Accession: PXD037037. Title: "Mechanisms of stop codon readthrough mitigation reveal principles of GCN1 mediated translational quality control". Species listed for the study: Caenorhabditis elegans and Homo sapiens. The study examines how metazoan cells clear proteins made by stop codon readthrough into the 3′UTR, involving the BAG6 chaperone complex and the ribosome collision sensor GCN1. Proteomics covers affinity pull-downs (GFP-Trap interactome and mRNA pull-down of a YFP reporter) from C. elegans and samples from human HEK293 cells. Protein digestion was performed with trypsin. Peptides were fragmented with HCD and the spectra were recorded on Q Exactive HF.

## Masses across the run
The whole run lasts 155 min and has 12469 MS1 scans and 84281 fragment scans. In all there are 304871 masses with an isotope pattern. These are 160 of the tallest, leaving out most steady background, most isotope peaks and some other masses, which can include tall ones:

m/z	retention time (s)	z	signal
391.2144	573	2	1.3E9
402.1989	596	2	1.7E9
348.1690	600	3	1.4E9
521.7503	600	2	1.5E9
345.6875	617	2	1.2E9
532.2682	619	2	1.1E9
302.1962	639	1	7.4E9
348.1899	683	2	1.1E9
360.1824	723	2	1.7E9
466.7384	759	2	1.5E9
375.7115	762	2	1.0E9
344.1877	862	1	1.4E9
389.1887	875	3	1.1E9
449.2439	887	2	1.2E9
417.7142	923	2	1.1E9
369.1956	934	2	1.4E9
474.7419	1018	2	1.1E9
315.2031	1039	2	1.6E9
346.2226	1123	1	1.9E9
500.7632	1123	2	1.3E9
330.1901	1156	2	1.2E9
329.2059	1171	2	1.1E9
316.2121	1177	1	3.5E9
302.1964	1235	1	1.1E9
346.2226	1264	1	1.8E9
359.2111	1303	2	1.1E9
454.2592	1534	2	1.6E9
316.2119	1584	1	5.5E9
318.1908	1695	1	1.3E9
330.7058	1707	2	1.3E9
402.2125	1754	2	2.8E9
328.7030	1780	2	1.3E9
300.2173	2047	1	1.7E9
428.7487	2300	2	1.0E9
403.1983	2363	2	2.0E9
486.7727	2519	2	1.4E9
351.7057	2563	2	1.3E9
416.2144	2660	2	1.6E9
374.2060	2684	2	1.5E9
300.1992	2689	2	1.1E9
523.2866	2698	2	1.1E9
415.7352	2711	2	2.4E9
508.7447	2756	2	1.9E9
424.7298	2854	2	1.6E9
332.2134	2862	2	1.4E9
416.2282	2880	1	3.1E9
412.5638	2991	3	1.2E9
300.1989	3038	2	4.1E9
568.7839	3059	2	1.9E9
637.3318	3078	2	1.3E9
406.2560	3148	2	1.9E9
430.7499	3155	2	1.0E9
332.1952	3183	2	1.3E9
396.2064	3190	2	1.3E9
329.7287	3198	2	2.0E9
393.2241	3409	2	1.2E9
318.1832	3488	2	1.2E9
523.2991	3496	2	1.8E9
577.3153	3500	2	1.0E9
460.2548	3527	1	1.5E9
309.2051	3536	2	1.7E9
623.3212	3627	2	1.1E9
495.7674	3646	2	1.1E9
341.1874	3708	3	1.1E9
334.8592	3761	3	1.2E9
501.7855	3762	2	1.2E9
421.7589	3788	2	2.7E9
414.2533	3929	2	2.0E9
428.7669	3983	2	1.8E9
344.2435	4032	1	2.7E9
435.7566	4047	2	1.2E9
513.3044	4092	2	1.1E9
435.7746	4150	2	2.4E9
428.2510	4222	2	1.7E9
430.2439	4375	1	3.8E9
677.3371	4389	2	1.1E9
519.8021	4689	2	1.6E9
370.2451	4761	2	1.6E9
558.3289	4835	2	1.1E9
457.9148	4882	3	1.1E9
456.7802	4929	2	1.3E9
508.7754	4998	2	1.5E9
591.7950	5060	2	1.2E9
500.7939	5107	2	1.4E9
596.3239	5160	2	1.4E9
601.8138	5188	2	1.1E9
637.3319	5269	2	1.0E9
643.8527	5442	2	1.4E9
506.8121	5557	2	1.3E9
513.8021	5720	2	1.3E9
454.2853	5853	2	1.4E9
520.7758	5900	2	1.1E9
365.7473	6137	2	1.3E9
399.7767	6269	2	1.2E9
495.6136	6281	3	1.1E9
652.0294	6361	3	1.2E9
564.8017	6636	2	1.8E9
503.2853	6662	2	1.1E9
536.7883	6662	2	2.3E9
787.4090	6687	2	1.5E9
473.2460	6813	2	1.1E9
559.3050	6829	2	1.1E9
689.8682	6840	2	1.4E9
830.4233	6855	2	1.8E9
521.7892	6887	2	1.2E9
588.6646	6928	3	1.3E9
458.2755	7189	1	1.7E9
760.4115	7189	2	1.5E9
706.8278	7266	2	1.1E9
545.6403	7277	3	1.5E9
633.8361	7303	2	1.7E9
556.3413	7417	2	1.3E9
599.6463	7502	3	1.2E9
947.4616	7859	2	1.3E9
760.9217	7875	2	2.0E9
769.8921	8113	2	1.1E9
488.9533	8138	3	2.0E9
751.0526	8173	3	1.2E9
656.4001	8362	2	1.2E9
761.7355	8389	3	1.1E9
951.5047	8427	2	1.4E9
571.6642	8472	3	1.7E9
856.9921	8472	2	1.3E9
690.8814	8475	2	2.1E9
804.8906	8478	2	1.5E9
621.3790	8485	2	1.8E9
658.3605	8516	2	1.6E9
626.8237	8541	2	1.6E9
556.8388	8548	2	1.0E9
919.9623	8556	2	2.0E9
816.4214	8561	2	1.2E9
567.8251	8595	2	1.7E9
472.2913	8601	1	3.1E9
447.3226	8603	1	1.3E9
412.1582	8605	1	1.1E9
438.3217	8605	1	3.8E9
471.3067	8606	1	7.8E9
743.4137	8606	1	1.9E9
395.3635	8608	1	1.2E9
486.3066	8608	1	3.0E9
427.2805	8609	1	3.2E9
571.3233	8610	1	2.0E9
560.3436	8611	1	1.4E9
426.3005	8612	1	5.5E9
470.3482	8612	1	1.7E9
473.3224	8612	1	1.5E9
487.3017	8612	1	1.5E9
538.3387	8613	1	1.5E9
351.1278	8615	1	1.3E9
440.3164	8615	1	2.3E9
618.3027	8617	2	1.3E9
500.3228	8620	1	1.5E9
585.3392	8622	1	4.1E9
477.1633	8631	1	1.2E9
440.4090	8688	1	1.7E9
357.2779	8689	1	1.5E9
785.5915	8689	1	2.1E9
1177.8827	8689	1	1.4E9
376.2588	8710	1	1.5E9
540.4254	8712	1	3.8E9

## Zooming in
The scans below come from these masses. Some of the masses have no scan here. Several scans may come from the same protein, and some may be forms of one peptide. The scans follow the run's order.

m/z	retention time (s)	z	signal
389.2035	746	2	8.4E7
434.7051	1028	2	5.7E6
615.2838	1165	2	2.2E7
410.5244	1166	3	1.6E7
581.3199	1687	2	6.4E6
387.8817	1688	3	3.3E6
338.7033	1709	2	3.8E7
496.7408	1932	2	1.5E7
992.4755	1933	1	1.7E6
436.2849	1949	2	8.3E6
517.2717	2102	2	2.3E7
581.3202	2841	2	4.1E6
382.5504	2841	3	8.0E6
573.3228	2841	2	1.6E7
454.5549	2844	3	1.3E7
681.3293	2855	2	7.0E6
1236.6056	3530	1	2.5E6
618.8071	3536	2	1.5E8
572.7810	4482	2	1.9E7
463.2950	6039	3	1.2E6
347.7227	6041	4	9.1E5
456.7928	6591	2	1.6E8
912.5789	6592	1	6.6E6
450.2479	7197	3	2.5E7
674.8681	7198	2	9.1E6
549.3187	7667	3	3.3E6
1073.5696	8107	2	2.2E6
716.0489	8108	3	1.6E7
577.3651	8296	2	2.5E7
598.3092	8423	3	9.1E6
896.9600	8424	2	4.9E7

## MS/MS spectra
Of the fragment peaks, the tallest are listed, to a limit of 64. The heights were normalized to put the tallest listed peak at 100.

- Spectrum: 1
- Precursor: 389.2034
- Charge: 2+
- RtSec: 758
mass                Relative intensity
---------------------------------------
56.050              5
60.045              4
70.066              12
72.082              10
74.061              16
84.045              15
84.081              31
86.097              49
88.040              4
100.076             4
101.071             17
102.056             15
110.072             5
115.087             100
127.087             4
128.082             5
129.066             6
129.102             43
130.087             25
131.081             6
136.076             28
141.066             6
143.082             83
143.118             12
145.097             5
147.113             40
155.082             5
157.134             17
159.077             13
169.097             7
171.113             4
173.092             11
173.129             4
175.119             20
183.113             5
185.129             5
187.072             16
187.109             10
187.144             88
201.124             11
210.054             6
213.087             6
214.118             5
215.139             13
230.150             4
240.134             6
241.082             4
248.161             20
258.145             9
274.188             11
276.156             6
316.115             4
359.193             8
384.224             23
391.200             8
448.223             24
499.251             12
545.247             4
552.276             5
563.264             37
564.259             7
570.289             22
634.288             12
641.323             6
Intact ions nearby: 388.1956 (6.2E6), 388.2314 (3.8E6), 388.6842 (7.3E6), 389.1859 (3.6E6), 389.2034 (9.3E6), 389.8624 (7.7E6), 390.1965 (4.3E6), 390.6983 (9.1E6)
Assigned peaks:
m/z 147.113: y1+ +K
m/z 248.161: y2+ +T
m/z 563.264: y5+ +GEE
m/z 215.139: b2+ +TL
m/z 129.102: y1-H2O+
m/z 130.087: y1-NH3+
m/z 230.150: y2-H2O+
m/z 359.193: y3-H2O+
m/z 545.247: y5-H2O+
m/z 74.061: a1+
m/z 187.144: a2+
m/z 316.115: internal GEE
m/z 84.045: Imm-E-H2O
m/z 84.081: Imm-K-NH3
m/z 86.097: Imm-L/I
m/z 102.056: Imm-E
Rank 1: TLGEETK (prob. 80%); else something else (prob. 20%)

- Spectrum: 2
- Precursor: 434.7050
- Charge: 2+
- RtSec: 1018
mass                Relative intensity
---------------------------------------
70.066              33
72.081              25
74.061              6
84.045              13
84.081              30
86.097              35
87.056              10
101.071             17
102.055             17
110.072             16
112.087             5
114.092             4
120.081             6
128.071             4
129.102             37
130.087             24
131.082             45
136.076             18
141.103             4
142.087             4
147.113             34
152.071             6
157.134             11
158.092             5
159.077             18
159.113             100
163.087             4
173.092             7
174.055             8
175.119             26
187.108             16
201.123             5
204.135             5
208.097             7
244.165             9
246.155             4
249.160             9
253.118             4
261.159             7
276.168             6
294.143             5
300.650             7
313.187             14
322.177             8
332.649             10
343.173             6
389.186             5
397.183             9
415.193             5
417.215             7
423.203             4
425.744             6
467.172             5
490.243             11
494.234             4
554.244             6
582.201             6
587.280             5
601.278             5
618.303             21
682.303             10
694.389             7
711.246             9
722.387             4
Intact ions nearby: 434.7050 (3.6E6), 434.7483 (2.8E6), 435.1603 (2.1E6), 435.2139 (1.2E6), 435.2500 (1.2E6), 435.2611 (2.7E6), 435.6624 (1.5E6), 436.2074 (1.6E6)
Assigned peaks:
m/z 175.119: y1+ +R
m/z 276.168: y2+ +T
m/z 423.203: y3+ +M(ox)
m/z 554.244: y4+ +M
m/z 682.303: y5+ +Q
m/z 187.108: b2+ +SV
m/z 158.092: y1-NH3+
m/z 490.243: y4-CH4SO+
m/z 618.303: y5-CH4SO+
m/z 332.649: y5-H2O++
m/z 159.113: a2+
m/z 72.081: Imm-V
m/z 74.061: Imm-T
m/z 84.045: Imm-Q-NH3
m/z 101.071: Imm-Q
m/z 112.087: Imm-R-NH3
Rank 1: SVQMM(ox)TR (prob. 85%); else SVQM(ox)MTR (prob. 15%)
The doubt is over which residue is modified.

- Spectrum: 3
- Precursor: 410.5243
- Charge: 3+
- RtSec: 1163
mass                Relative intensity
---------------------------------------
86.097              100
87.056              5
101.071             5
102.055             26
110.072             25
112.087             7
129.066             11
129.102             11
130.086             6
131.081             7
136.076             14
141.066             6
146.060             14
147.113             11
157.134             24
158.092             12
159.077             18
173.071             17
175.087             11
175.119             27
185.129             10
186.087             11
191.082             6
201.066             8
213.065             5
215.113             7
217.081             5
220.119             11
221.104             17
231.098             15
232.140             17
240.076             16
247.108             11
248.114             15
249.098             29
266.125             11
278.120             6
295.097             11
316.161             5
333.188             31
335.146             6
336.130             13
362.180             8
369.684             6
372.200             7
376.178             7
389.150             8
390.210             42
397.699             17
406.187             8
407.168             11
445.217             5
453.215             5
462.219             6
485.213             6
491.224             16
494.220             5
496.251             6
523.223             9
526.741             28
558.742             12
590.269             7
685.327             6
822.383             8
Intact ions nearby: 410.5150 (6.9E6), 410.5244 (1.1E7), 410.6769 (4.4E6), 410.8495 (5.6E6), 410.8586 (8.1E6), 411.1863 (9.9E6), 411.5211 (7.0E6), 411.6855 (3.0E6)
Assigned peaks:
m/z 295.097: y2+ +M(ox)E
m/z 523.223: y8++
m/z 558.742: y9++ +A
m/z 185.129: b2+ +LA
m/z 231.098: y2-CH4SO+
m/z 491.224: y8-CH4SO++
m/z 526.741: y9-CH4SO++
m/z 333.188: b6-H2O++
m/z 157.134: a2+
m/z 86.097: Imm-L/I
m/z 87.056: Imm-N
m/z 102.055: Imm-E
m/z 110.072: Imm-H
m/z 112.087: Imm-R-NH3
Rank 1: LANEVRDHM(ox)E (prob. 85%); else something else (prob. 15%)

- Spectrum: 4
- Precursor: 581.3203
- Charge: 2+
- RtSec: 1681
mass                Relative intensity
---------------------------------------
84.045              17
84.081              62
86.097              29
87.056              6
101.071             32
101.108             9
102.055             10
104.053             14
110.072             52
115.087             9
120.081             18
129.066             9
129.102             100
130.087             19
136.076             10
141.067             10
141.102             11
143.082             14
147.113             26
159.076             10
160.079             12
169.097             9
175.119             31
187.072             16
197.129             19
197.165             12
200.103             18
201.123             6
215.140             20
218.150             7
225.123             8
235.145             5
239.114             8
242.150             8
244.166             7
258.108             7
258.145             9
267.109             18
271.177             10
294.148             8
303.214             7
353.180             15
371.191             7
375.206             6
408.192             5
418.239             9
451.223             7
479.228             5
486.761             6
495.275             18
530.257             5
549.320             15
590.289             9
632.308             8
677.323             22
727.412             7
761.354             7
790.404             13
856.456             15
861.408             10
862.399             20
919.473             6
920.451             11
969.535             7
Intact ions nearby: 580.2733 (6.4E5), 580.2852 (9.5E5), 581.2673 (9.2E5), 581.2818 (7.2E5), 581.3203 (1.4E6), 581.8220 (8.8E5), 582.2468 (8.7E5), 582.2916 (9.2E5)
Assigned peaks:
m/z 147.113: y1+ +K
m/z 294.148: y2+ +M(ox)
m/z 408.192: y3+ +N
m/z 479.228: y4+ +A
m/z 920.451: y8+
m/z 129.102: y1-H2O+
m/z 130.087: y1-NH3+
m/z 727.412: y7-CH4SO+
m/z 856.456: y8-CH4SO+
m/z 969.535: y9-CH4SO+
m/z 101.108: a1+
m/z 549.320: p-CH4SO++
m/z 84.045: Imm-E-H2O
m/z 84.081: Imm-K-NH3
m/z 86.097: Imm-L/I
m/z 87.056: Imm-N
m/z 101.071: Imm-Q
m/z 102.055: Imm-E
m/z 104.053: Imm-M
Rank 1: KIEAQLANM(ox)K (prob. 90%)
Likely interfering peptide: ELQLSGDDRK, 2+, precursor 580.80. Ions: y2+ 303.214, b3+ 371.191, y3+ 418.239, y5+ 590.289, y6+ 677.323, y7+ 790.404

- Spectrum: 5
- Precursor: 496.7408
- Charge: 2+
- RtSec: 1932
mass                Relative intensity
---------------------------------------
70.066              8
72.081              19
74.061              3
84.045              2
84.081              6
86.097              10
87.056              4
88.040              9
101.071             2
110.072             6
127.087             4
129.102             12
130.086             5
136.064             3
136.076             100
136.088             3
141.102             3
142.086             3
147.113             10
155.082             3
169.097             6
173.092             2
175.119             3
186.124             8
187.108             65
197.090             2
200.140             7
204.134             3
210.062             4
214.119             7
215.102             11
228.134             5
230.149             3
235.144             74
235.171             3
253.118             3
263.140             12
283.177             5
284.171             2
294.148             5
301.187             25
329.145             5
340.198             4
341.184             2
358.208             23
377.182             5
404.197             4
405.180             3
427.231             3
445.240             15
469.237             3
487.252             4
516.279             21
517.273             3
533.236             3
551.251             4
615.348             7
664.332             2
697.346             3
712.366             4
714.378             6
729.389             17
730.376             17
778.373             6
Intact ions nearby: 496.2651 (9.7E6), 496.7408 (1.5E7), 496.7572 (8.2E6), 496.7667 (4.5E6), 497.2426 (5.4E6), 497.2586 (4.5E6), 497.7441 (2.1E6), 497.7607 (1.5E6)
Assigned peaks:
m/z 147.113: y1+ +K
m/z 294.148: y2+ +M(ox)
m/z 551.251: y4+ +EQ
m/z 664.332: y5+ +L
m/z 778.373: y6+ +N
m/z 215.102: b2+ +DV
m/z 329.145: b3+ +N
m/z 129.102: y1-H2O+
m/z 130.086: y1-NH3+
m/z 230.149: y2-CH4SO+
m/z 404.197: y3-H2O+
m/z 405.180: y3-NH3+
m/z 487.252: y4-CH4SO+
m/z 533.236: y4-H2O+
m/z 714.378: y6-CH4SO+
m/z 197.090: b2-H2O+
m/z 88.040: a1+
m/z 187.108: a2+
m/z 72.081: Imm-V
m/z 84.045: Imm-E-H2O
m/z 84.081: Imm-K-NH3
m/z 86.097: Imm-L/I
m/z 87.056: Imm-N
m/z 101.071: Imm-Q
Rank 1: DVNLEQM(ox)K (prob. 99%)
Likely interfering peptide: YVNVASGPGK, 2+, precursor 496.26. Ions: y2+ 204.134, b2+ 263.140, y3+ 301.187, y4+ 358.208, b3+ 377.182, y5+ 445.240, y6+ 516.279, y7+ 615.348, y8+ 729.389

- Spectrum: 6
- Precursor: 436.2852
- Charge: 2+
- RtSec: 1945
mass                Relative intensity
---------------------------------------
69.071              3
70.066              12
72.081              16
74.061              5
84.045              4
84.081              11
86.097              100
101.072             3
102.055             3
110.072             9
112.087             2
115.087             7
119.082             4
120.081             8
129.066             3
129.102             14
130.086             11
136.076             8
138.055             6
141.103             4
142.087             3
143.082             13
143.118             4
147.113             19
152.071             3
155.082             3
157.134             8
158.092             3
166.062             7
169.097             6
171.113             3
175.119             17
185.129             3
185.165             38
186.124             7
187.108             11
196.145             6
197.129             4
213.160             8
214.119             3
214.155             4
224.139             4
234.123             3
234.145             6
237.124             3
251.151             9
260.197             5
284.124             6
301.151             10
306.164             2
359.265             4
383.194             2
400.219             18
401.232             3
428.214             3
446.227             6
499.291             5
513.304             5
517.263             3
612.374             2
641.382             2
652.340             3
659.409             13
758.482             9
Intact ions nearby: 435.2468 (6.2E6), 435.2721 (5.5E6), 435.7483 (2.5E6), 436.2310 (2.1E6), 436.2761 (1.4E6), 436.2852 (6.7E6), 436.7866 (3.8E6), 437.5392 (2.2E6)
Assigned peaks:
m/z 147.113: y1+ +K
m/z 260.197: y2+ +I
m/z 359.265: y3+ +V
m/z 659.409: y5+ +NK(cm)
m/z 758.482: y6+ +V
m/z 213.160: b2+ +IV
m/z 513.304: b4+ +NK(cm)
m/z 612.374: b5+ +V
m/z 129.102: y1-H2O+
m/z 130.086: y1-NH3+
m/z 185.165: a2+
m/z 186.124: internal VN-CO
m/z 214.119: internal VN
m/z 301.151: internal NK(cm)
m/z 400.219: internal VNK(cm)
m/z 499.291: internal VNK(cm)V
m/z 72.081: Imm-V
m/z 84.081: Imm-K-NH3
m/z 86.097: Imm-L/I
Rank 1: IVNK(cm)VIK (prob. 60%); else something else (prob. 40%)

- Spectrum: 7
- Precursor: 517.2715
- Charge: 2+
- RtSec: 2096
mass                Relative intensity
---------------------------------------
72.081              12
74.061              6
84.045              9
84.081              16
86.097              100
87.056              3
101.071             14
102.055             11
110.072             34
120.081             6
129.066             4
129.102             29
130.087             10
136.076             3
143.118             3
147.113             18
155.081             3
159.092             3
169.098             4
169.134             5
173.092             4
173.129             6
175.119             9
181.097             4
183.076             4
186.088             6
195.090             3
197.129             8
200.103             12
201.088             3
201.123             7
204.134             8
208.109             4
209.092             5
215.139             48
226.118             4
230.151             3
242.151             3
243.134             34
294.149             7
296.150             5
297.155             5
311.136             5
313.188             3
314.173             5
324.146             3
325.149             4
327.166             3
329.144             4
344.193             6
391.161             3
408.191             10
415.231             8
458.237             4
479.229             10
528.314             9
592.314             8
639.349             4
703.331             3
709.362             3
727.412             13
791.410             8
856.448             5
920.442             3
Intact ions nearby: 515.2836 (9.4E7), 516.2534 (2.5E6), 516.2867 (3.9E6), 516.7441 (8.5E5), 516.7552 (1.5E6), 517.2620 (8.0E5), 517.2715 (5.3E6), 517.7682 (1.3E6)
Relative to scan 4, this peptide measures about 128.10 Da lighter. Shared peaks include that scan's y1+, y2+, y3+ and y4+.
Assigned peaks:
m/z 147.113: y1+ +K
m/z 294.149: y2+ +M(ox)
m/z 408.191: y3+ +N
m/z 479.229: y4+ +A
m/z 592.314: y5+ +L
m/z 791.410: y7+ +AQ
m/z 243.134: b2+ +IE
m/z 314.173: b3+ +A
m/z 129.102: y1-H2O+
m/z 130.087: y1-NH3+
m/z 230.151: y2-CH4SO+
m/z 344.193: y3-CH4SO+
m/z 391.161: y3-NH3+
m/z 415.231: y4-CH4SO+
m/z 528.314: y5-CH4SO+
m/z 727.412: y7-CH4SO+
m/z 215.139: a2+
m/z 173.092: internal EA-CO
m/z 183.076: internal EA-H2O
m/z 186.088: internal AN
m/z 200.103: internal AQ
m/z 201.088: internal EA
m/z 242.151: internal QL
m/z 311.136: internal EAQ-H2O
m/z 313.188: internal AQL
m/z 329.144: internal EAQ
m/z 84.045: Imm-E-H2O
m/z 84.081: Imm-K-NH3
m/z 86.097: Imm-L/I
m/z 87.056: Imm-N
m/z 101.071: Imm-Q
m/z 102.055: Imm-E
Rank 1: IEAQLANM(ox)K (prob. 99%)

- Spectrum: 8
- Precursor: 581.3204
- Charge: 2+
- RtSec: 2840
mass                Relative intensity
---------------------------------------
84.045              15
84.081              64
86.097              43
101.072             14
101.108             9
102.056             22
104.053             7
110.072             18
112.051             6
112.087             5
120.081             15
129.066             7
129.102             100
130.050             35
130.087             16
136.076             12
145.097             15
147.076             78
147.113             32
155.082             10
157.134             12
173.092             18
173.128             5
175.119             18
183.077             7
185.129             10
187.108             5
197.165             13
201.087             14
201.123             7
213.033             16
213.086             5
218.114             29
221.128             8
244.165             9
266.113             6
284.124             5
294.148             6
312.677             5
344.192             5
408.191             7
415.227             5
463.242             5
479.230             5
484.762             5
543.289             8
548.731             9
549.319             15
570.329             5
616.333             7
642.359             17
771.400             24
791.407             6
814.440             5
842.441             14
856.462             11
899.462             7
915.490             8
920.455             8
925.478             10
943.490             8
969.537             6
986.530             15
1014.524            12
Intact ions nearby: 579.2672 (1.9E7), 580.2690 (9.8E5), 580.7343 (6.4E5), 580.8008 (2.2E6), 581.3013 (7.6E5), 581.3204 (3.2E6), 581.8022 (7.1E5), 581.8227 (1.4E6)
The same precursor as scan 4, but 19 min later. Recurring here: scan 4's y1+, y2+, y3+, y4+ and y8+.
Assigned peaks:
m/z 147.113: y1+ +K
m/z 294.148: y2+ +M(ox)
m/z 408.191: y3+ +N
m/z 479.230: y4+ +A
m/z 791.407: y7+ +AQL
m/z 920.455: y8+ +E
m/z 570.329: b5+
m/z 129.102: y1-H2O+
m/z 130.087: y1-NH3+
m/z 344.192: y3-CH4SO+
m/z 415.227: y4-CH4SO+
m/z 969.537: y9-CH4SO+
m/z 101.108: a1+
m/z 549.319: p-CH4SO++
m/z 84.045: Imm-E-H2O
m/z 84.081: Imm-K-NH3
m/z 86.097: Imm-L/I
m/z 101.072: Imm-Q
m/z 102.056: Imm-E
m/z 104.053: Imm-M
Rank 1: KIEAQLANM(ox)K (prob. 99%)

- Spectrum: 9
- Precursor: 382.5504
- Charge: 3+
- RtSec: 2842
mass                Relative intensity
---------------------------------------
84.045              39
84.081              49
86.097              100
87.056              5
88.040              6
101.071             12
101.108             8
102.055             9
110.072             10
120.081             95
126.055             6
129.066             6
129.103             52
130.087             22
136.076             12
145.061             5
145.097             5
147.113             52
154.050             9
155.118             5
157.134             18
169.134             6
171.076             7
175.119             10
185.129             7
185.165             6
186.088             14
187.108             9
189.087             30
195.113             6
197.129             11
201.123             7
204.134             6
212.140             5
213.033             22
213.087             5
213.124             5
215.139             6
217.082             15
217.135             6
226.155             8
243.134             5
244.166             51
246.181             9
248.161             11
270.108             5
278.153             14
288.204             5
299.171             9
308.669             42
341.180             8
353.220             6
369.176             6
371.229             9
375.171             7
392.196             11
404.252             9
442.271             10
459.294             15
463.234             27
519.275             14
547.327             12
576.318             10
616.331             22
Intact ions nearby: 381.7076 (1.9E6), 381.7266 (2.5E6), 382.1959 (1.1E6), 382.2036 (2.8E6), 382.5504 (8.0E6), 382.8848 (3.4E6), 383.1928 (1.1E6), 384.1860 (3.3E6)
Compared with scan 4, the neutral mass is about 16.00 Da lighter. The peaks in common include that scan's y1+. Moved by the same mass: scan 4's y2+ to 278.153, y3+ to 392.196, y4+ to 463.234.
Assigned peaks:
m/z 147.113: y1+ +K
m/z 278.153: y2+ +M
m/z 392.196: y3+ +N
m/z 463.234: y4+ +A
m/z 576.318: y5+ +L
m/z 371.229: b3+ +KIE
m/z 442.271: b4+ +A
m/z 129.103: y1-H2O+
m/z 130.087: y1-NH3+
m/z 375.171: y3-NH3+
m/z 353.220: b3-H2O+
m/z 213.124: b4-NH3++
m/z 101.108: a1+
m/z 299.171: internal LAN
m/z 84.045: Imm-E-H2O
m/z 84.081: Imm-K-NH3
m/z 86.097: Imm-L/I
m/z 87.056: Imm-N
m/z 101.071: Imm-Q
m/z 102.055: Imm-E
Rank 1: KIEAQLANMK (prob. 99%)

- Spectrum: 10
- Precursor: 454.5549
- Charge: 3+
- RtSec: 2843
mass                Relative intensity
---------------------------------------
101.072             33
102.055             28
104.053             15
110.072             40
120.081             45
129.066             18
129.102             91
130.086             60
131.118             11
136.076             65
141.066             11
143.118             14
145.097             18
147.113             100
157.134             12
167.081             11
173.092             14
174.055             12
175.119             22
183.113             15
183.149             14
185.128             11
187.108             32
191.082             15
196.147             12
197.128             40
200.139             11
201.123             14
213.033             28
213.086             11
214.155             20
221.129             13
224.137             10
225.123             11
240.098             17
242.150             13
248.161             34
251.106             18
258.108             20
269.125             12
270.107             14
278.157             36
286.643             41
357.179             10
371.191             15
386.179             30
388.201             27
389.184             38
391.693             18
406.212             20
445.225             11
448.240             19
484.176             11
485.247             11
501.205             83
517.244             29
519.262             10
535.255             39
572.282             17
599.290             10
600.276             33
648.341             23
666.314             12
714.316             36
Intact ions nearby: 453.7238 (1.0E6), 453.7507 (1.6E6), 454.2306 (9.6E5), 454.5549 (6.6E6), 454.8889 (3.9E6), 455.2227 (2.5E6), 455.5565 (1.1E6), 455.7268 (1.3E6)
Assigned peaks:
m/z 147.113: y1+ +K
m/z 278.157: y2+ +M
m/z 406.212: y3+ +Q
m/z 535.255: y4+ +E
m/z 648.341: y5+ +L
m/z 386.179: b3+ +DNR
m/z 501.205: b4+ +D
m/z 251.106: b4++
m/z 600.276: b5+ +V
m/z 714.316: b6+ +N
m/z 129.102: y1-H2O+
m/z 130.086: y1-NH3+
m/z 388.201: y3-H2O+
m/z 389.184: y3-NH3+
m/z 517.244: y4-H2O+
m/z 484.176: b4-NH3+
m/z 572.282: a5+
m/z 357.179: internal NLE
m/z 371.191: internal LEQ
m/z 485.247: internal NRDV
m/z 101.072: Imm-Q
m/z 102.055: Imm-E
m/z 104.053: Imm-M
Rank 1: DNRDVNLEQMK (prob. 99%)

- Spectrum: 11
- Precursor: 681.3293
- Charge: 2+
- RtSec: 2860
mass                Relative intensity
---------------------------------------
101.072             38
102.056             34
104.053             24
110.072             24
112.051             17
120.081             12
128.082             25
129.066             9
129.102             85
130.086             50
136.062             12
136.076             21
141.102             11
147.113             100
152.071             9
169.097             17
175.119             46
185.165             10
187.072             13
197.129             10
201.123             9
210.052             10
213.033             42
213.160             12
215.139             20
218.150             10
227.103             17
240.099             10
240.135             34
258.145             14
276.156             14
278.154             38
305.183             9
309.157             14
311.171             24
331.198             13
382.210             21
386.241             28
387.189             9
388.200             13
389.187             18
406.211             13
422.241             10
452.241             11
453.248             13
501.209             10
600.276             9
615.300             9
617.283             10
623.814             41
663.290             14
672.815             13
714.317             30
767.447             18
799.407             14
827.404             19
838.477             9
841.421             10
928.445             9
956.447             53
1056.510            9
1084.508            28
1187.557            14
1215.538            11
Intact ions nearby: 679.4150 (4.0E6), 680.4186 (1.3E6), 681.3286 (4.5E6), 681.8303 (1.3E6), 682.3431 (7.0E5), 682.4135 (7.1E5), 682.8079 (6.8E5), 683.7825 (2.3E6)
The same neutral mass as scan 10, in a different charge state and at about the same time. The peaks in common include scan 10's b4+, b5+, b6+, y1+, y2+ and y3+.
Assigned peaks:
m/z 147.113: y1+ +K
m/z 278.154: y2+ +M
m/z 406.211: y3+ +Q
m/z 623.814: y10++
m/z 501.209: b4+
m/z 600.276: b5+ +V
m/z 714.317: b6+ +N
m/z 827.404: b7+ +L
m/z 956.447: b8+ +E
m/z 1084.508: b9+ +Q
m/z 1215.538: b10+ +M
m/z 129.102: y1-H2O+
m/z 130.086: y1-NH3+
m/z 388.200: y3-H2O+
m/z 389.187: y3-NH3+
m/z 615.300: y10-NH3++
m/z 799.407: a7+
m/z 928.445: a8+
m/z 1056.510: a9+
m/z 1187.557: a10+
m/z 672.815: p-NH3++
m/z 101.072: Imm-Q
m/z 102.056: Imm-E
m/z 104.053: Imm-M
Rank 1: DNRDVNLEQMK (prob. 99%)

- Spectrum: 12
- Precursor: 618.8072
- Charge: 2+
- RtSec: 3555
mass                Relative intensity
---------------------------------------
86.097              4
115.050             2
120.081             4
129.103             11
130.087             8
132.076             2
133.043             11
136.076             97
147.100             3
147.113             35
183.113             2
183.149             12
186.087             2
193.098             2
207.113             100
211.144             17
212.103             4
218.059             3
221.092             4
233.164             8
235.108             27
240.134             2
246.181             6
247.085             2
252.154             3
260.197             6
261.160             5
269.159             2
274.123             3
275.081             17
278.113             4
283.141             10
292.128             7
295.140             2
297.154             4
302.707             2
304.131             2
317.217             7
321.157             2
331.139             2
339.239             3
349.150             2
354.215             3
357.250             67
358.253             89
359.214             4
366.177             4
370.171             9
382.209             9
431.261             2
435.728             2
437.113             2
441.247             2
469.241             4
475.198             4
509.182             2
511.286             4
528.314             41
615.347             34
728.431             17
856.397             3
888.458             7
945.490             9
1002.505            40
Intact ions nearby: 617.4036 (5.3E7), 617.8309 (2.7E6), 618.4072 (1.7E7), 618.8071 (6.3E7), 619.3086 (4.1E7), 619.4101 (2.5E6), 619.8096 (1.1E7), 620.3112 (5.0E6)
Assigned peaks:
m/z 147.113: y1+ +K
m/z 246.181: y2+ +V
m/z 317.217: y3+ +A
m/z 431.261: y4+ +N
m/z 528.314: y5+ +P
m/z 615.347: y6+ +S
m/z 728.431: y7+ +L
m/z 888.458: y8+ +C(cam)
m/z 945.490: y9+ +G
m/z 1002.505: y10+ +G
m/z 235.108: b2+ +AY
m/z 292.128: b3+ +G
m/z 349.150: b4+ +G
m/z 509.182: b5+ +C(cam)
m/z 129.103: y1-H2O+
m/z 130.087: y1-NH3+
m/z 511.286: y5-NH3+
m/z 435.728: y8-H2O++
m/z 331.139: b4-H2O+
m/z 207.113: a2+
m/z 321.157: a4+
m/z 115.050: internal GG
m/z 186.087: internal NA
m/z 193.098: internal YG-CO
m/z 212.103: internal PN
m/z 218.059: internal GC(cam)
m/z 221.092: internal YG
m/z 274.123: internal C(cam)L
m/z 275.081: internal GGC(cam)
m/z 278.113: internal YGG
m/z 283.141: internal PNA
m/z 370.171: internal SPNA
m/z 382.209: internal PNAV
m/z 86.097: Imm-L/I
m/z 133.043: Imm-C(cam)
m/z 136.076: Imm-Y
Rank 1: AYGGC(cam)LSPNAVK (prob. 99%)

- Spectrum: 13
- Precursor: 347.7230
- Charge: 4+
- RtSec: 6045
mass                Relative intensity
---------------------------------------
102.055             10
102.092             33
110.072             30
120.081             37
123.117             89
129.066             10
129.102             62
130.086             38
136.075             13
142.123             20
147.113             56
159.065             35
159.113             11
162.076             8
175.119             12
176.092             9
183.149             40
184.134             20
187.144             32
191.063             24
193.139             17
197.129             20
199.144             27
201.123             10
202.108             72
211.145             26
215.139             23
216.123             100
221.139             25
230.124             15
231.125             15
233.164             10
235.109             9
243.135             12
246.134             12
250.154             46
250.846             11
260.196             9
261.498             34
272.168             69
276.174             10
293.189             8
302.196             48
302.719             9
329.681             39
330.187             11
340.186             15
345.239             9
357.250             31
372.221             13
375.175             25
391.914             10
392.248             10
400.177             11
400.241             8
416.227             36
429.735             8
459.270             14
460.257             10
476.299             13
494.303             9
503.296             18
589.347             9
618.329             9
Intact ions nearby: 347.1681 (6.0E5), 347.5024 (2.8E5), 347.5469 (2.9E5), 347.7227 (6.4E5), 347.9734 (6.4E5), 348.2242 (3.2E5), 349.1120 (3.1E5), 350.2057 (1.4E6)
Assigned peaks:
m/z 147.113: y1+ +K
m/z 260.196: y2+ +I
m/z 357.250: y3+ +P
m/z 494.303: y4+ +H
m/z 391.914: y10+++
m/z 215.139: b2+ +IT
m/z 129.102: y1-H2O+
m/z 130.086: y1-NH3+
m/z 476.299: y4-H2O+
m/z 197.129: b2-H2O+
m/z 187.144: a2+
m/z 102.055: Imm-E
m/z 110.072: Imm-H
m/z 392.248: y10+++ M+1
Rank 1: ITPLEVLKHPIK (prob. 90%)

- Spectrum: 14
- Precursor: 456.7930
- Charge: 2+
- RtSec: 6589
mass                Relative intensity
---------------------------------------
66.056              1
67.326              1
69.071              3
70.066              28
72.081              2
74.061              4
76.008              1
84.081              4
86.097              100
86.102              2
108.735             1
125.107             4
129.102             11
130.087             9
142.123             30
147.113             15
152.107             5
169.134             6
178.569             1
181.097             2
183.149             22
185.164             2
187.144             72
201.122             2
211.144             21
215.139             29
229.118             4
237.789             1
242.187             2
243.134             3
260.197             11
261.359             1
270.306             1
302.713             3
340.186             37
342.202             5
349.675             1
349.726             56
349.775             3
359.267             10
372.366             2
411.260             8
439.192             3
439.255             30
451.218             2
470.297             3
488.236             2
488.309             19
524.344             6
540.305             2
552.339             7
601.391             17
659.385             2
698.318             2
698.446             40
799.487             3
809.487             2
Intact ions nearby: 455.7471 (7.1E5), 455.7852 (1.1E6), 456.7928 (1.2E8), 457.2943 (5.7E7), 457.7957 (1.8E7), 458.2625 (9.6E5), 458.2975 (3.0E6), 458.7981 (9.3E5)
Relative to scan 13, this peptide measures about 475.29 Da lighter. Recurring here: scan 13's b2+, y1+ and y2+.
Assigned peaks:
m/z 147.113: y1+ +K
m/z 260.197: y2+ +L
m/z 359.267: y3+ +V
m/z 488.309: y4+ +E
m/z 601.391: y5+ +L
m/z 698.446: y6+ +P
m/z 349.726: y6++
m/z 799.487: y7+ +T
m/z 215.139: b2+ +IT
m/z 129.102: y1-H2O+
m/z 130.087: y1-NH3+
m/z 242.187: y2-H2O+
m/z 470.297: y4-H2O+
m/z 187.144: a2+
m/z 183.149: internal PL-CO
m/z 201.122: internal EV-CO
m/z 211.144: internal PL
m/z 229.118: internal EV
m/z 243.134: internal LE
m/z 340.186: internal PLE
m/z 342.202: internal LEV
m/z 439.255: internal PLEV
m/z 552.339: internal PLEVL
m/z 70.066: Imm-P
m/z 72.081: Imm-V
m/z 74.061: Imm-T
m/z 84.081: Imm-K-NH3
m/z 86.097: Imm-L/I
Rank 1: ITPLEVLK (prob. 99%)

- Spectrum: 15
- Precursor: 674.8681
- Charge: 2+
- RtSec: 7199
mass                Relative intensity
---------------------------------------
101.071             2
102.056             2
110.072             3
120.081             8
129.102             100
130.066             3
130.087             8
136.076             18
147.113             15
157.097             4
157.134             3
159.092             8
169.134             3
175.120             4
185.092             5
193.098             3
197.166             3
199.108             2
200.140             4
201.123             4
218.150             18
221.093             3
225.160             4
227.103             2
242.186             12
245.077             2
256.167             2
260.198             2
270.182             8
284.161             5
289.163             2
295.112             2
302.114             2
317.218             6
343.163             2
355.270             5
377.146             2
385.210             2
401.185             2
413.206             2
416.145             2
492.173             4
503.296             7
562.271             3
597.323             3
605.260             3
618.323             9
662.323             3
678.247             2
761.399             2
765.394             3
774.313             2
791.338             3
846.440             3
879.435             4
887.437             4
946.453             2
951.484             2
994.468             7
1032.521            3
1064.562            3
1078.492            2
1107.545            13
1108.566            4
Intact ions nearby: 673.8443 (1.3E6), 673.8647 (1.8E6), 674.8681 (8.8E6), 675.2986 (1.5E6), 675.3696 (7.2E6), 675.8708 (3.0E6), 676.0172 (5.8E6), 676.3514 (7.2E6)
Assigned peaks:
m/z 147.113: y1+ +K
m/z 218.150: y2+ +A
m/z 317.218: y3+ +V
m/z 503.296: y4+ +W
m/z 618.323: y5+ +D
m/z 765.394: y6+ +F
m/z 879.435: y7+ +N
m/z 994.468: y8+ +D
m/z 1107.545: y9+ +L
m/z 242.186: b2+ +LK
m/z 355.270: b3+ +L
m/z 846.440: b7+
m/z 1032.521: b8+ +W
m/z 129.102: y1-H2O+
m/z 130.087: y1-NH3+
m/z 200.140: y2-H2O+
m/z 201.123: y2-NH3+
m/z 225.160: b2-NH3+
m/z 284.161: b5-NH3++
m/z 343.163: internal LDN
m/z 377.146: internal DNF
m/z 401.185: internal DWV
m/z 492.173: internal DNFD
m/z 120.081: Imm-F
m/z 159.092: Imm-W
Rank 1: LKLDNFDWVAK (prob. 99%)

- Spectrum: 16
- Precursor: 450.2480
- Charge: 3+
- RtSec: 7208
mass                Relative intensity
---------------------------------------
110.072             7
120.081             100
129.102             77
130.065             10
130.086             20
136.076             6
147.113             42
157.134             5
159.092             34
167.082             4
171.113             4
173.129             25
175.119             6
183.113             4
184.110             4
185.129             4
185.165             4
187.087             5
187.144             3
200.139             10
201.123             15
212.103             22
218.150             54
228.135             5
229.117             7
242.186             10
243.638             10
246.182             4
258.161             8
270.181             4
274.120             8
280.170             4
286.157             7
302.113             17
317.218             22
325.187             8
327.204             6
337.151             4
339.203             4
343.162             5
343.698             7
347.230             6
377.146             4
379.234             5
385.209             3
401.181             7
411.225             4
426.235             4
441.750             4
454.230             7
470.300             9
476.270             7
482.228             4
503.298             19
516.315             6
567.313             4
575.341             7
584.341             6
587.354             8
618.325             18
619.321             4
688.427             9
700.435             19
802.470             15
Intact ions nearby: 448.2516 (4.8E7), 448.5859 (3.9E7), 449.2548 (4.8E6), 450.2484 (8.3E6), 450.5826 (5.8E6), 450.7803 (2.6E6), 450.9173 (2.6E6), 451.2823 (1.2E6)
Same neutral mass as scan 15, in a different charge state and at about the same time. Recurring here: that scan's b2+, y1+, y2+, y3+, y4+ and y5+.
Assigned peaks:
m/z 147.113: y1+ +K
m/z 218.150: y2+ +A
m/z 317.218: y3+ +V
m/z 503.298: y4+ +W
m/z 618.325: y5+ +D
m/z 242.186: b2+ +LK
m/z 470.300: b4+ +LD
m/z 584.341: b5+ +N
m/z 129.102: y1-H2O+
m/z 130.086: y1-NH3+
m/z 200.139: y2-H2O+
m/z 201.123: y2-NH3+
m/z 243.638: y4-NH3++
m/z 567.313: b5-NH3+
m/z 171.113: internal VA
m/z 229.117: internal LD
m/z 258.161: internal WV-CO
m/z 274.120: internal DW-CO
m/z 286.157: internal WV
m/z 302.113: internal DW
m/z 343.162: internal LDN
m/z 377.146: internal DNF
m/z 401.181: internal DWV
m/z 120.081: Imm-F
m/z 159.092: Imm-W
Rank 1: LKLDNFDWVAK (prob. 99%)

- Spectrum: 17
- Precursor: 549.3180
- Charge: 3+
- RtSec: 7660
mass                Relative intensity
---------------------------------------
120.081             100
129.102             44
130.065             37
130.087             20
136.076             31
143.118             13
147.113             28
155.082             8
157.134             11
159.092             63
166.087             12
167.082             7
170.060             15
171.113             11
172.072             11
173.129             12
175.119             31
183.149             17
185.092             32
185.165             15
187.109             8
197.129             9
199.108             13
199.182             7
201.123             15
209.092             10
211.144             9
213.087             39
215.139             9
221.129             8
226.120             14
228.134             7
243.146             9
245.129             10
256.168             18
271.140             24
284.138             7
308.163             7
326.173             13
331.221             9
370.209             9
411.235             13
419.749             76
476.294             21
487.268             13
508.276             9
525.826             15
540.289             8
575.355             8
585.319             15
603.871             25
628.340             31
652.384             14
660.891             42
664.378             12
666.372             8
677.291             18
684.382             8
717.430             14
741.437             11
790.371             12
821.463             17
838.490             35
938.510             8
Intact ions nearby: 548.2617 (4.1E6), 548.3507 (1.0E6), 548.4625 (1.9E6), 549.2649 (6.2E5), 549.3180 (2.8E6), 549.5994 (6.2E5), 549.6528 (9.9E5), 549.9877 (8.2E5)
Assigned peaks:
m/z 175.119: y1+ +R
m/z 331.221: y2+ +R
m/z 741.437: y6+
m/z 838.490: y7+ +P
m/z 419.749: y7++
m/z 476.294: y8++ +L
m/z 525.826: y9++ +V
m/z 575.355: y10++ +V
m/z 603.871: y11++ +G
m/z 660.891: y12++ +N
m/z 717.430: y13++ +L
m/z 213.087: b2+ +DP
m/z 326.173: b3+ +L
m/z 821.463: y7-NH3+
m/z 411.235: y7-NH3++
m/z 652.384: y12-NH3++
m/z 308.163: b3-H2O+
m/z 185.092: a2+
m/z 256.168: internal GVV
m/z 271.140: internal NGV
m/z 370.209: internal NGVV
m/z 508.276: internal PPALE
m/z 664.378: internal PPALER
Rank 1: DPLNGVVLPPALERR (prob. 99%)

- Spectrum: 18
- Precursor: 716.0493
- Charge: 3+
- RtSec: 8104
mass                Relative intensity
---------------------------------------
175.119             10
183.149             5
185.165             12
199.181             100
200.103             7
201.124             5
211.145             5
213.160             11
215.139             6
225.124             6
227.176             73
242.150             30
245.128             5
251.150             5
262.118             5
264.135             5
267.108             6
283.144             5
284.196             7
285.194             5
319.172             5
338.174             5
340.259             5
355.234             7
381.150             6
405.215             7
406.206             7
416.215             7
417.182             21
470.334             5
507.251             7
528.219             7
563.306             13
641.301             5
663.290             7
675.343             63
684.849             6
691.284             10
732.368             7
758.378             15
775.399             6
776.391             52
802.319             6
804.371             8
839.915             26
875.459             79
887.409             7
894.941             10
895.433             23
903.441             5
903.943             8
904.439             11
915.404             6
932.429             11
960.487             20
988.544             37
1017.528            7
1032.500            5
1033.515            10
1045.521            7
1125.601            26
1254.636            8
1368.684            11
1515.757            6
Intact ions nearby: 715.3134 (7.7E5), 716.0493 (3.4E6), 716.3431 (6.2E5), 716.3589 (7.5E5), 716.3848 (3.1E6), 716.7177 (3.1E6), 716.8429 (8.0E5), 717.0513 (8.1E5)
Assigned peaks:
m/z 175.119: y1+ +R
m/z 319.172: y3+ +GS
m/z 406.206: y4+ +S
m/z 507.251: y5+ +T
m/z 675.343: y7+ +PA
m/z 338.174: y7++
m/z 776.391: y8+ +T
m/z 875.459: y9+ +V
m/z 988.544: y10+ +I
m/z 1125.601: y11+ +H
m/z 563.306: y11++
m/z 1254.636: y12+ +E
m/z 1368.684: y13+ +N
m/z 684.849: y13++
m/z 1515.757: y14+ +F
m/z 758.378: y14++
m/z 839.915: y15++ +Y
m/z 903.943: y16++ +Q
m/z 960.487: y17++ +L
m/z 227.176: b2+ +IL
m/z 340.259: b3+ +L
m/z 245.128: y2-NH3+
m/z 894.941: y16-H2O++
m/z 895.433: y16-NH3++
m/z 199.181: a2+
m/z 185.165: internal IV-CO
m/z 201.124: internal VT
m/z 213.160: internal IV
m/z 242.150: internal LQ
m/z 251.150: internal HI
m/z 262.118: internal FN
m/z 267.108: internal EH
m/z 355.234: internal LLQ
m/z 381.150: internal NEH
m/z 405.215: internal LQY
m/z 528.219: internal FNEH
m/z 904.439: y16++ M+1
Rank 1: ILLQYFNEHIVTPATSGSR (prob. 99%)

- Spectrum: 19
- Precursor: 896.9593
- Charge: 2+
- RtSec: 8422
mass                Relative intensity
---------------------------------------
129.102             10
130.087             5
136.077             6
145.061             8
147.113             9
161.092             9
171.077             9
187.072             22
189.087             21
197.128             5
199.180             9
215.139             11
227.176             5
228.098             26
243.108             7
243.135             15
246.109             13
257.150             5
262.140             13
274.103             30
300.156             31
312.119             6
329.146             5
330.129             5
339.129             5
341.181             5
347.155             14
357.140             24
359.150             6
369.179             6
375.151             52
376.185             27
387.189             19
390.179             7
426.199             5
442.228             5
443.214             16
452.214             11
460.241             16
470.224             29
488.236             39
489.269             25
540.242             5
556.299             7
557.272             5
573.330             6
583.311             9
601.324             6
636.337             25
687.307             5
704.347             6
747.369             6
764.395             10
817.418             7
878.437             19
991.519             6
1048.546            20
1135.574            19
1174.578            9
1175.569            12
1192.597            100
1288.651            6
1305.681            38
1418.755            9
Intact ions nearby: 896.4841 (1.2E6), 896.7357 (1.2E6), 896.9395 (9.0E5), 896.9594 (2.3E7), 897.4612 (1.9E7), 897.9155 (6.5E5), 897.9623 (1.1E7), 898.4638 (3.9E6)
Assigned peaks:
m/z 147.113: y1+ +K
m/z 262.140: y2+ +D
m/z 376.185: y3+ +N
m/z 489.269: y4+ +L
m/z 636.337: y5+ +F
m/z 764.395: y6+ +Q
m/z 878.437: y7+ +N
m/z 991.519: y8+ +L
m/z 1048.546: y9+ +G
m/z 1135.574: y10+ +S
m/z 1192.597: y11+ +G
m/z 1305.681: y12+ +I
m/z 1418.755: y13+ +L
m/z 189.087: b2+ +TS
m/z 246.109: b3+ +G
m/z 375.151: b4+ +E
m/z 488.236: b5+ +L
m/z 601.324: b6+ +I
m/z 129.102: y1-H2O+
m/z 130.087: y1-NH3+
m/z 747.369: y6-NH3+
m/z 1174.578: y11-H2O+
m/z 1175.569: y11-NH3+
m/z 1288.651: y12-NH3+
m/z 171.077: b2-H2O+
m/z 228.098: b3-H2O+
m/z 357.140: b4-H2O+
m/z 470.224: b5-H2O+
m/z 583.311: b6-H2O+
m/z 161.092: a2+
m/z 347.155: a4+
m/z 460.241: a5+
m/z 145.061: internal SG
m/z 187.072: internal GE
m/z 199.180: internal LI-CO
m/z 215.139: internal EL-CO
m/z 227.176: internal LI
m/z 243.108: internal NQ
m/z 243.135: internal EL
m/z 274.103: internal SGE
m/z 300.156: internal GEL
m/z 387.189: internal SGEL
m/z 390.179: internal NQF
Rank 1: TSGELIGSGLNQFLNDK (prob. 99%)

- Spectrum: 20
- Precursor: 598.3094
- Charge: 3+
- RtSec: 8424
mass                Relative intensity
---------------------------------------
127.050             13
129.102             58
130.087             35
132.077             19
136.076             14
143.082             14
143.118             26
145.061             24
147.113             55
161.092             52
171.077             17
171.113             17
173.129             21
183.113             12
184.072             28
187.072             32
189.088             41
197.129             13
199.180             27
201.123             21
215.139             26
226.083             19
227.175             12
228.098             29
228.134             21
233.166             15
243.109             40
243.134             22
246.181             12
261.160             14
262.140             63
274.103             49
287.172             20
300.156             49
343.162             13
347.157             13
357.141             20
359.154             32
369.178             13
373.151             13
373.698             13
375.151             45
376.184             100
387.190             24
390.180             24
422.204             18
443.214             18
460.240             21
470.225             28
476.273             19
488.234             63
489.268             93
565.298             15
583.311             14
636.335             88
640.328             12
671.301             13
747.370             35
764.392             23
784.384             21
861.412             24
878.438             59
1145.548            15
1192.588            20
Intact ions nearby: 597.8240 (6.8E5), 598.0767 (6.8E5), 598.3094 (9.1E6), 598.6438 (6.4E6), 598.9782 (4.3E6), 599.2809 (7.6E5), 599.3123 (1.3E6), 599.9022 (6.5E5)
The same neutral mass as scan 19, in a different charge state and at about the same time. The peaks in common include scan 19's y1+, y2+, y3+, y4+, y5+, y6+, y7+ and y11+.
Assigned peaks:
m/z 147.113: y1+ +K
m/z 262.140: y2+ +D
m/z 376.184: y3+ +N
m/z 489.268: y4+ +L
m/z 636.335: y5+ +F
m/z 764.392: y6+ +Q
m/z 878.438: y7+ +N
m/z 1192.588: y11+
m/z 189.088: b2+ +TS
m/z 375.151: b4+ +GE
m/z 488.234: b5+ +L
m/z 129.102: y1-H2O+
m/z 130.087: y1-NH3+
m/z 359.154: y3-NH3+
m/z 747.370: y6-NH3+
m/z 373.698: y6-H2O++
m/z 861.412: y7-NH3+
m/z 171.077: b2-H2O+
m/z 228.098: b3-H2O+
m/z 357.141: b4-H2O+
m/z 470.225: b5-H2O+
m/z 583.311: b6-H2O+
m/z 640.328: b7-H2O+
m/z 784.384: b9-H2O+
m/z 161.092: a2+
m/z 347.157: a4+
m/z 460.240: a5+
m/z 127.050: internal SG-H2O
m/z 143.118: internal IG-CO
m/z 145.061: internal SG
m/z 171.113: internal IG
m/z 187.072: internal GE
m/z 199.180: internal LI-CO
m/z 215.139: internal EL-CO
m/z 227.175: internal LI
m/z 228.134: internal LN
m/z 233.166: internal FL-CO
m/z 243.109: internal NQ
m/z 243.134: internal EL
m/z 261.160: internal FL
m/z 274.103: internal SGE
m/z 300.156: internal GEL
m/z 343.162: internal LND
m/z 387.190: internal SGEL
m/z 390.180: internal NQF
Rank 1: TSGELIGSGLNQFLNDK (prob. 99%)

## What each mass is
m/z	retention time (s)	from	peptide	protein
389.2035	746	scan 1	TLGEETK (uncertain)	atad-3 (or a close relative), if the peptide is right
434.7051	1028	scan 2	SVQMM(ox)TR (site uncertain)	atad-3
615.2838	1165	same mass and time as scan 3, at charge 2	LANEVRDHM(ox)E	yop-1
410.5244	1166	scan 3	LANEVRDHM(ox)E	yop-1
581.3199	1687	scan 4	KIEAQLANM(ox)K	atad-3
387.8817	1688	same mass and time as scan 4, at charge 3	KIEAQLANM(ox)K	atad-3
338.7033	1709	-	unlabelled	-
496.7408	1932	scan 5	DVNLEQM(ox)K	atad-3
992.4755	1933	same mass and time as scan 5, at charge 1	DVNLEQM(ox)K	atad-3
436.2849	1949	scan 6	IVNK(cm)VIK (uncertain)	rpl-34, if the peptide is right
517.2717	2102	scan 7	IEAQLANM(ox)K	atad-3
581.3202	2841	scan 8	KIEAQLANM(ox)K	atad-3
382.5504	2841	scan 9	KIEAQLANMK	atad-3
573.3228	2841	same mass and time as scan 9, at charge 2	KIEAQLANMK	atad-3
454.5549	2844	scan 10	DNRDVNLEQMK	atad-3
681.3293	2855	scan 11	DNRDVNLEQMK	atad-3
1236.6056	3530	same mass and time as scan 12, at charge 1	AYGGC(cam)LSPNAVK	rpl-34
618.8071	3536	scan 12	AYGGC(cam)LSPNAVK	rpl-34
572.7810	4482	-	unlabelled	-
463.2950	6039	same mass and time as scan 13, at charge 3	ITPLEVLKHPIK	atad-3
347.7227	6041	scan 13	ITPLEVLKHPIK	atad-3
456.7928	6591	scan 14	ITPLEVLK	atad-3
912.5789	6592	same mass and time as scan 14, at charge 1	ITPLEVLK	atad-3
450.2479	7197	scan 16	LKLDNFDWVAK	atad-3
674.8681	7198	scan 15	LKLDNFDWVAK	atad-3
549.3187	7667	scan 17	DPLNGVVLPPALERR	atad-3
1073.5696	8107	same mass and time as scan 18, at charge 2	ILLQYFNEHIVTPATSGSR	atad-3
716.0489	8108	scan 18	ILLQYFNEHIVTPATSGSR	atad-3
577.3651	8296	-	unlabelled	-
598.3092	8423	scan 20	TSGELIGSGLNQFLNDK	atad-3
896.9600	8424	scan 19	TSGELIGSGLNQFLNDK	atad-3

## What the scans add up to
- Scans 2, 4, 5, 7, 8, 9, 10, 11, 13, 14, 15, 16, 17, 18, 19 and 20: 11 peptides of ATPase family AAA domain-containing protein 3 (atad-3, Q20748). These scans cover residues 92-101, 199-209, 225-241, 288-306, 310-324, 481-499 and 503-513 of its 595 residues. Scan 1 may belong here too.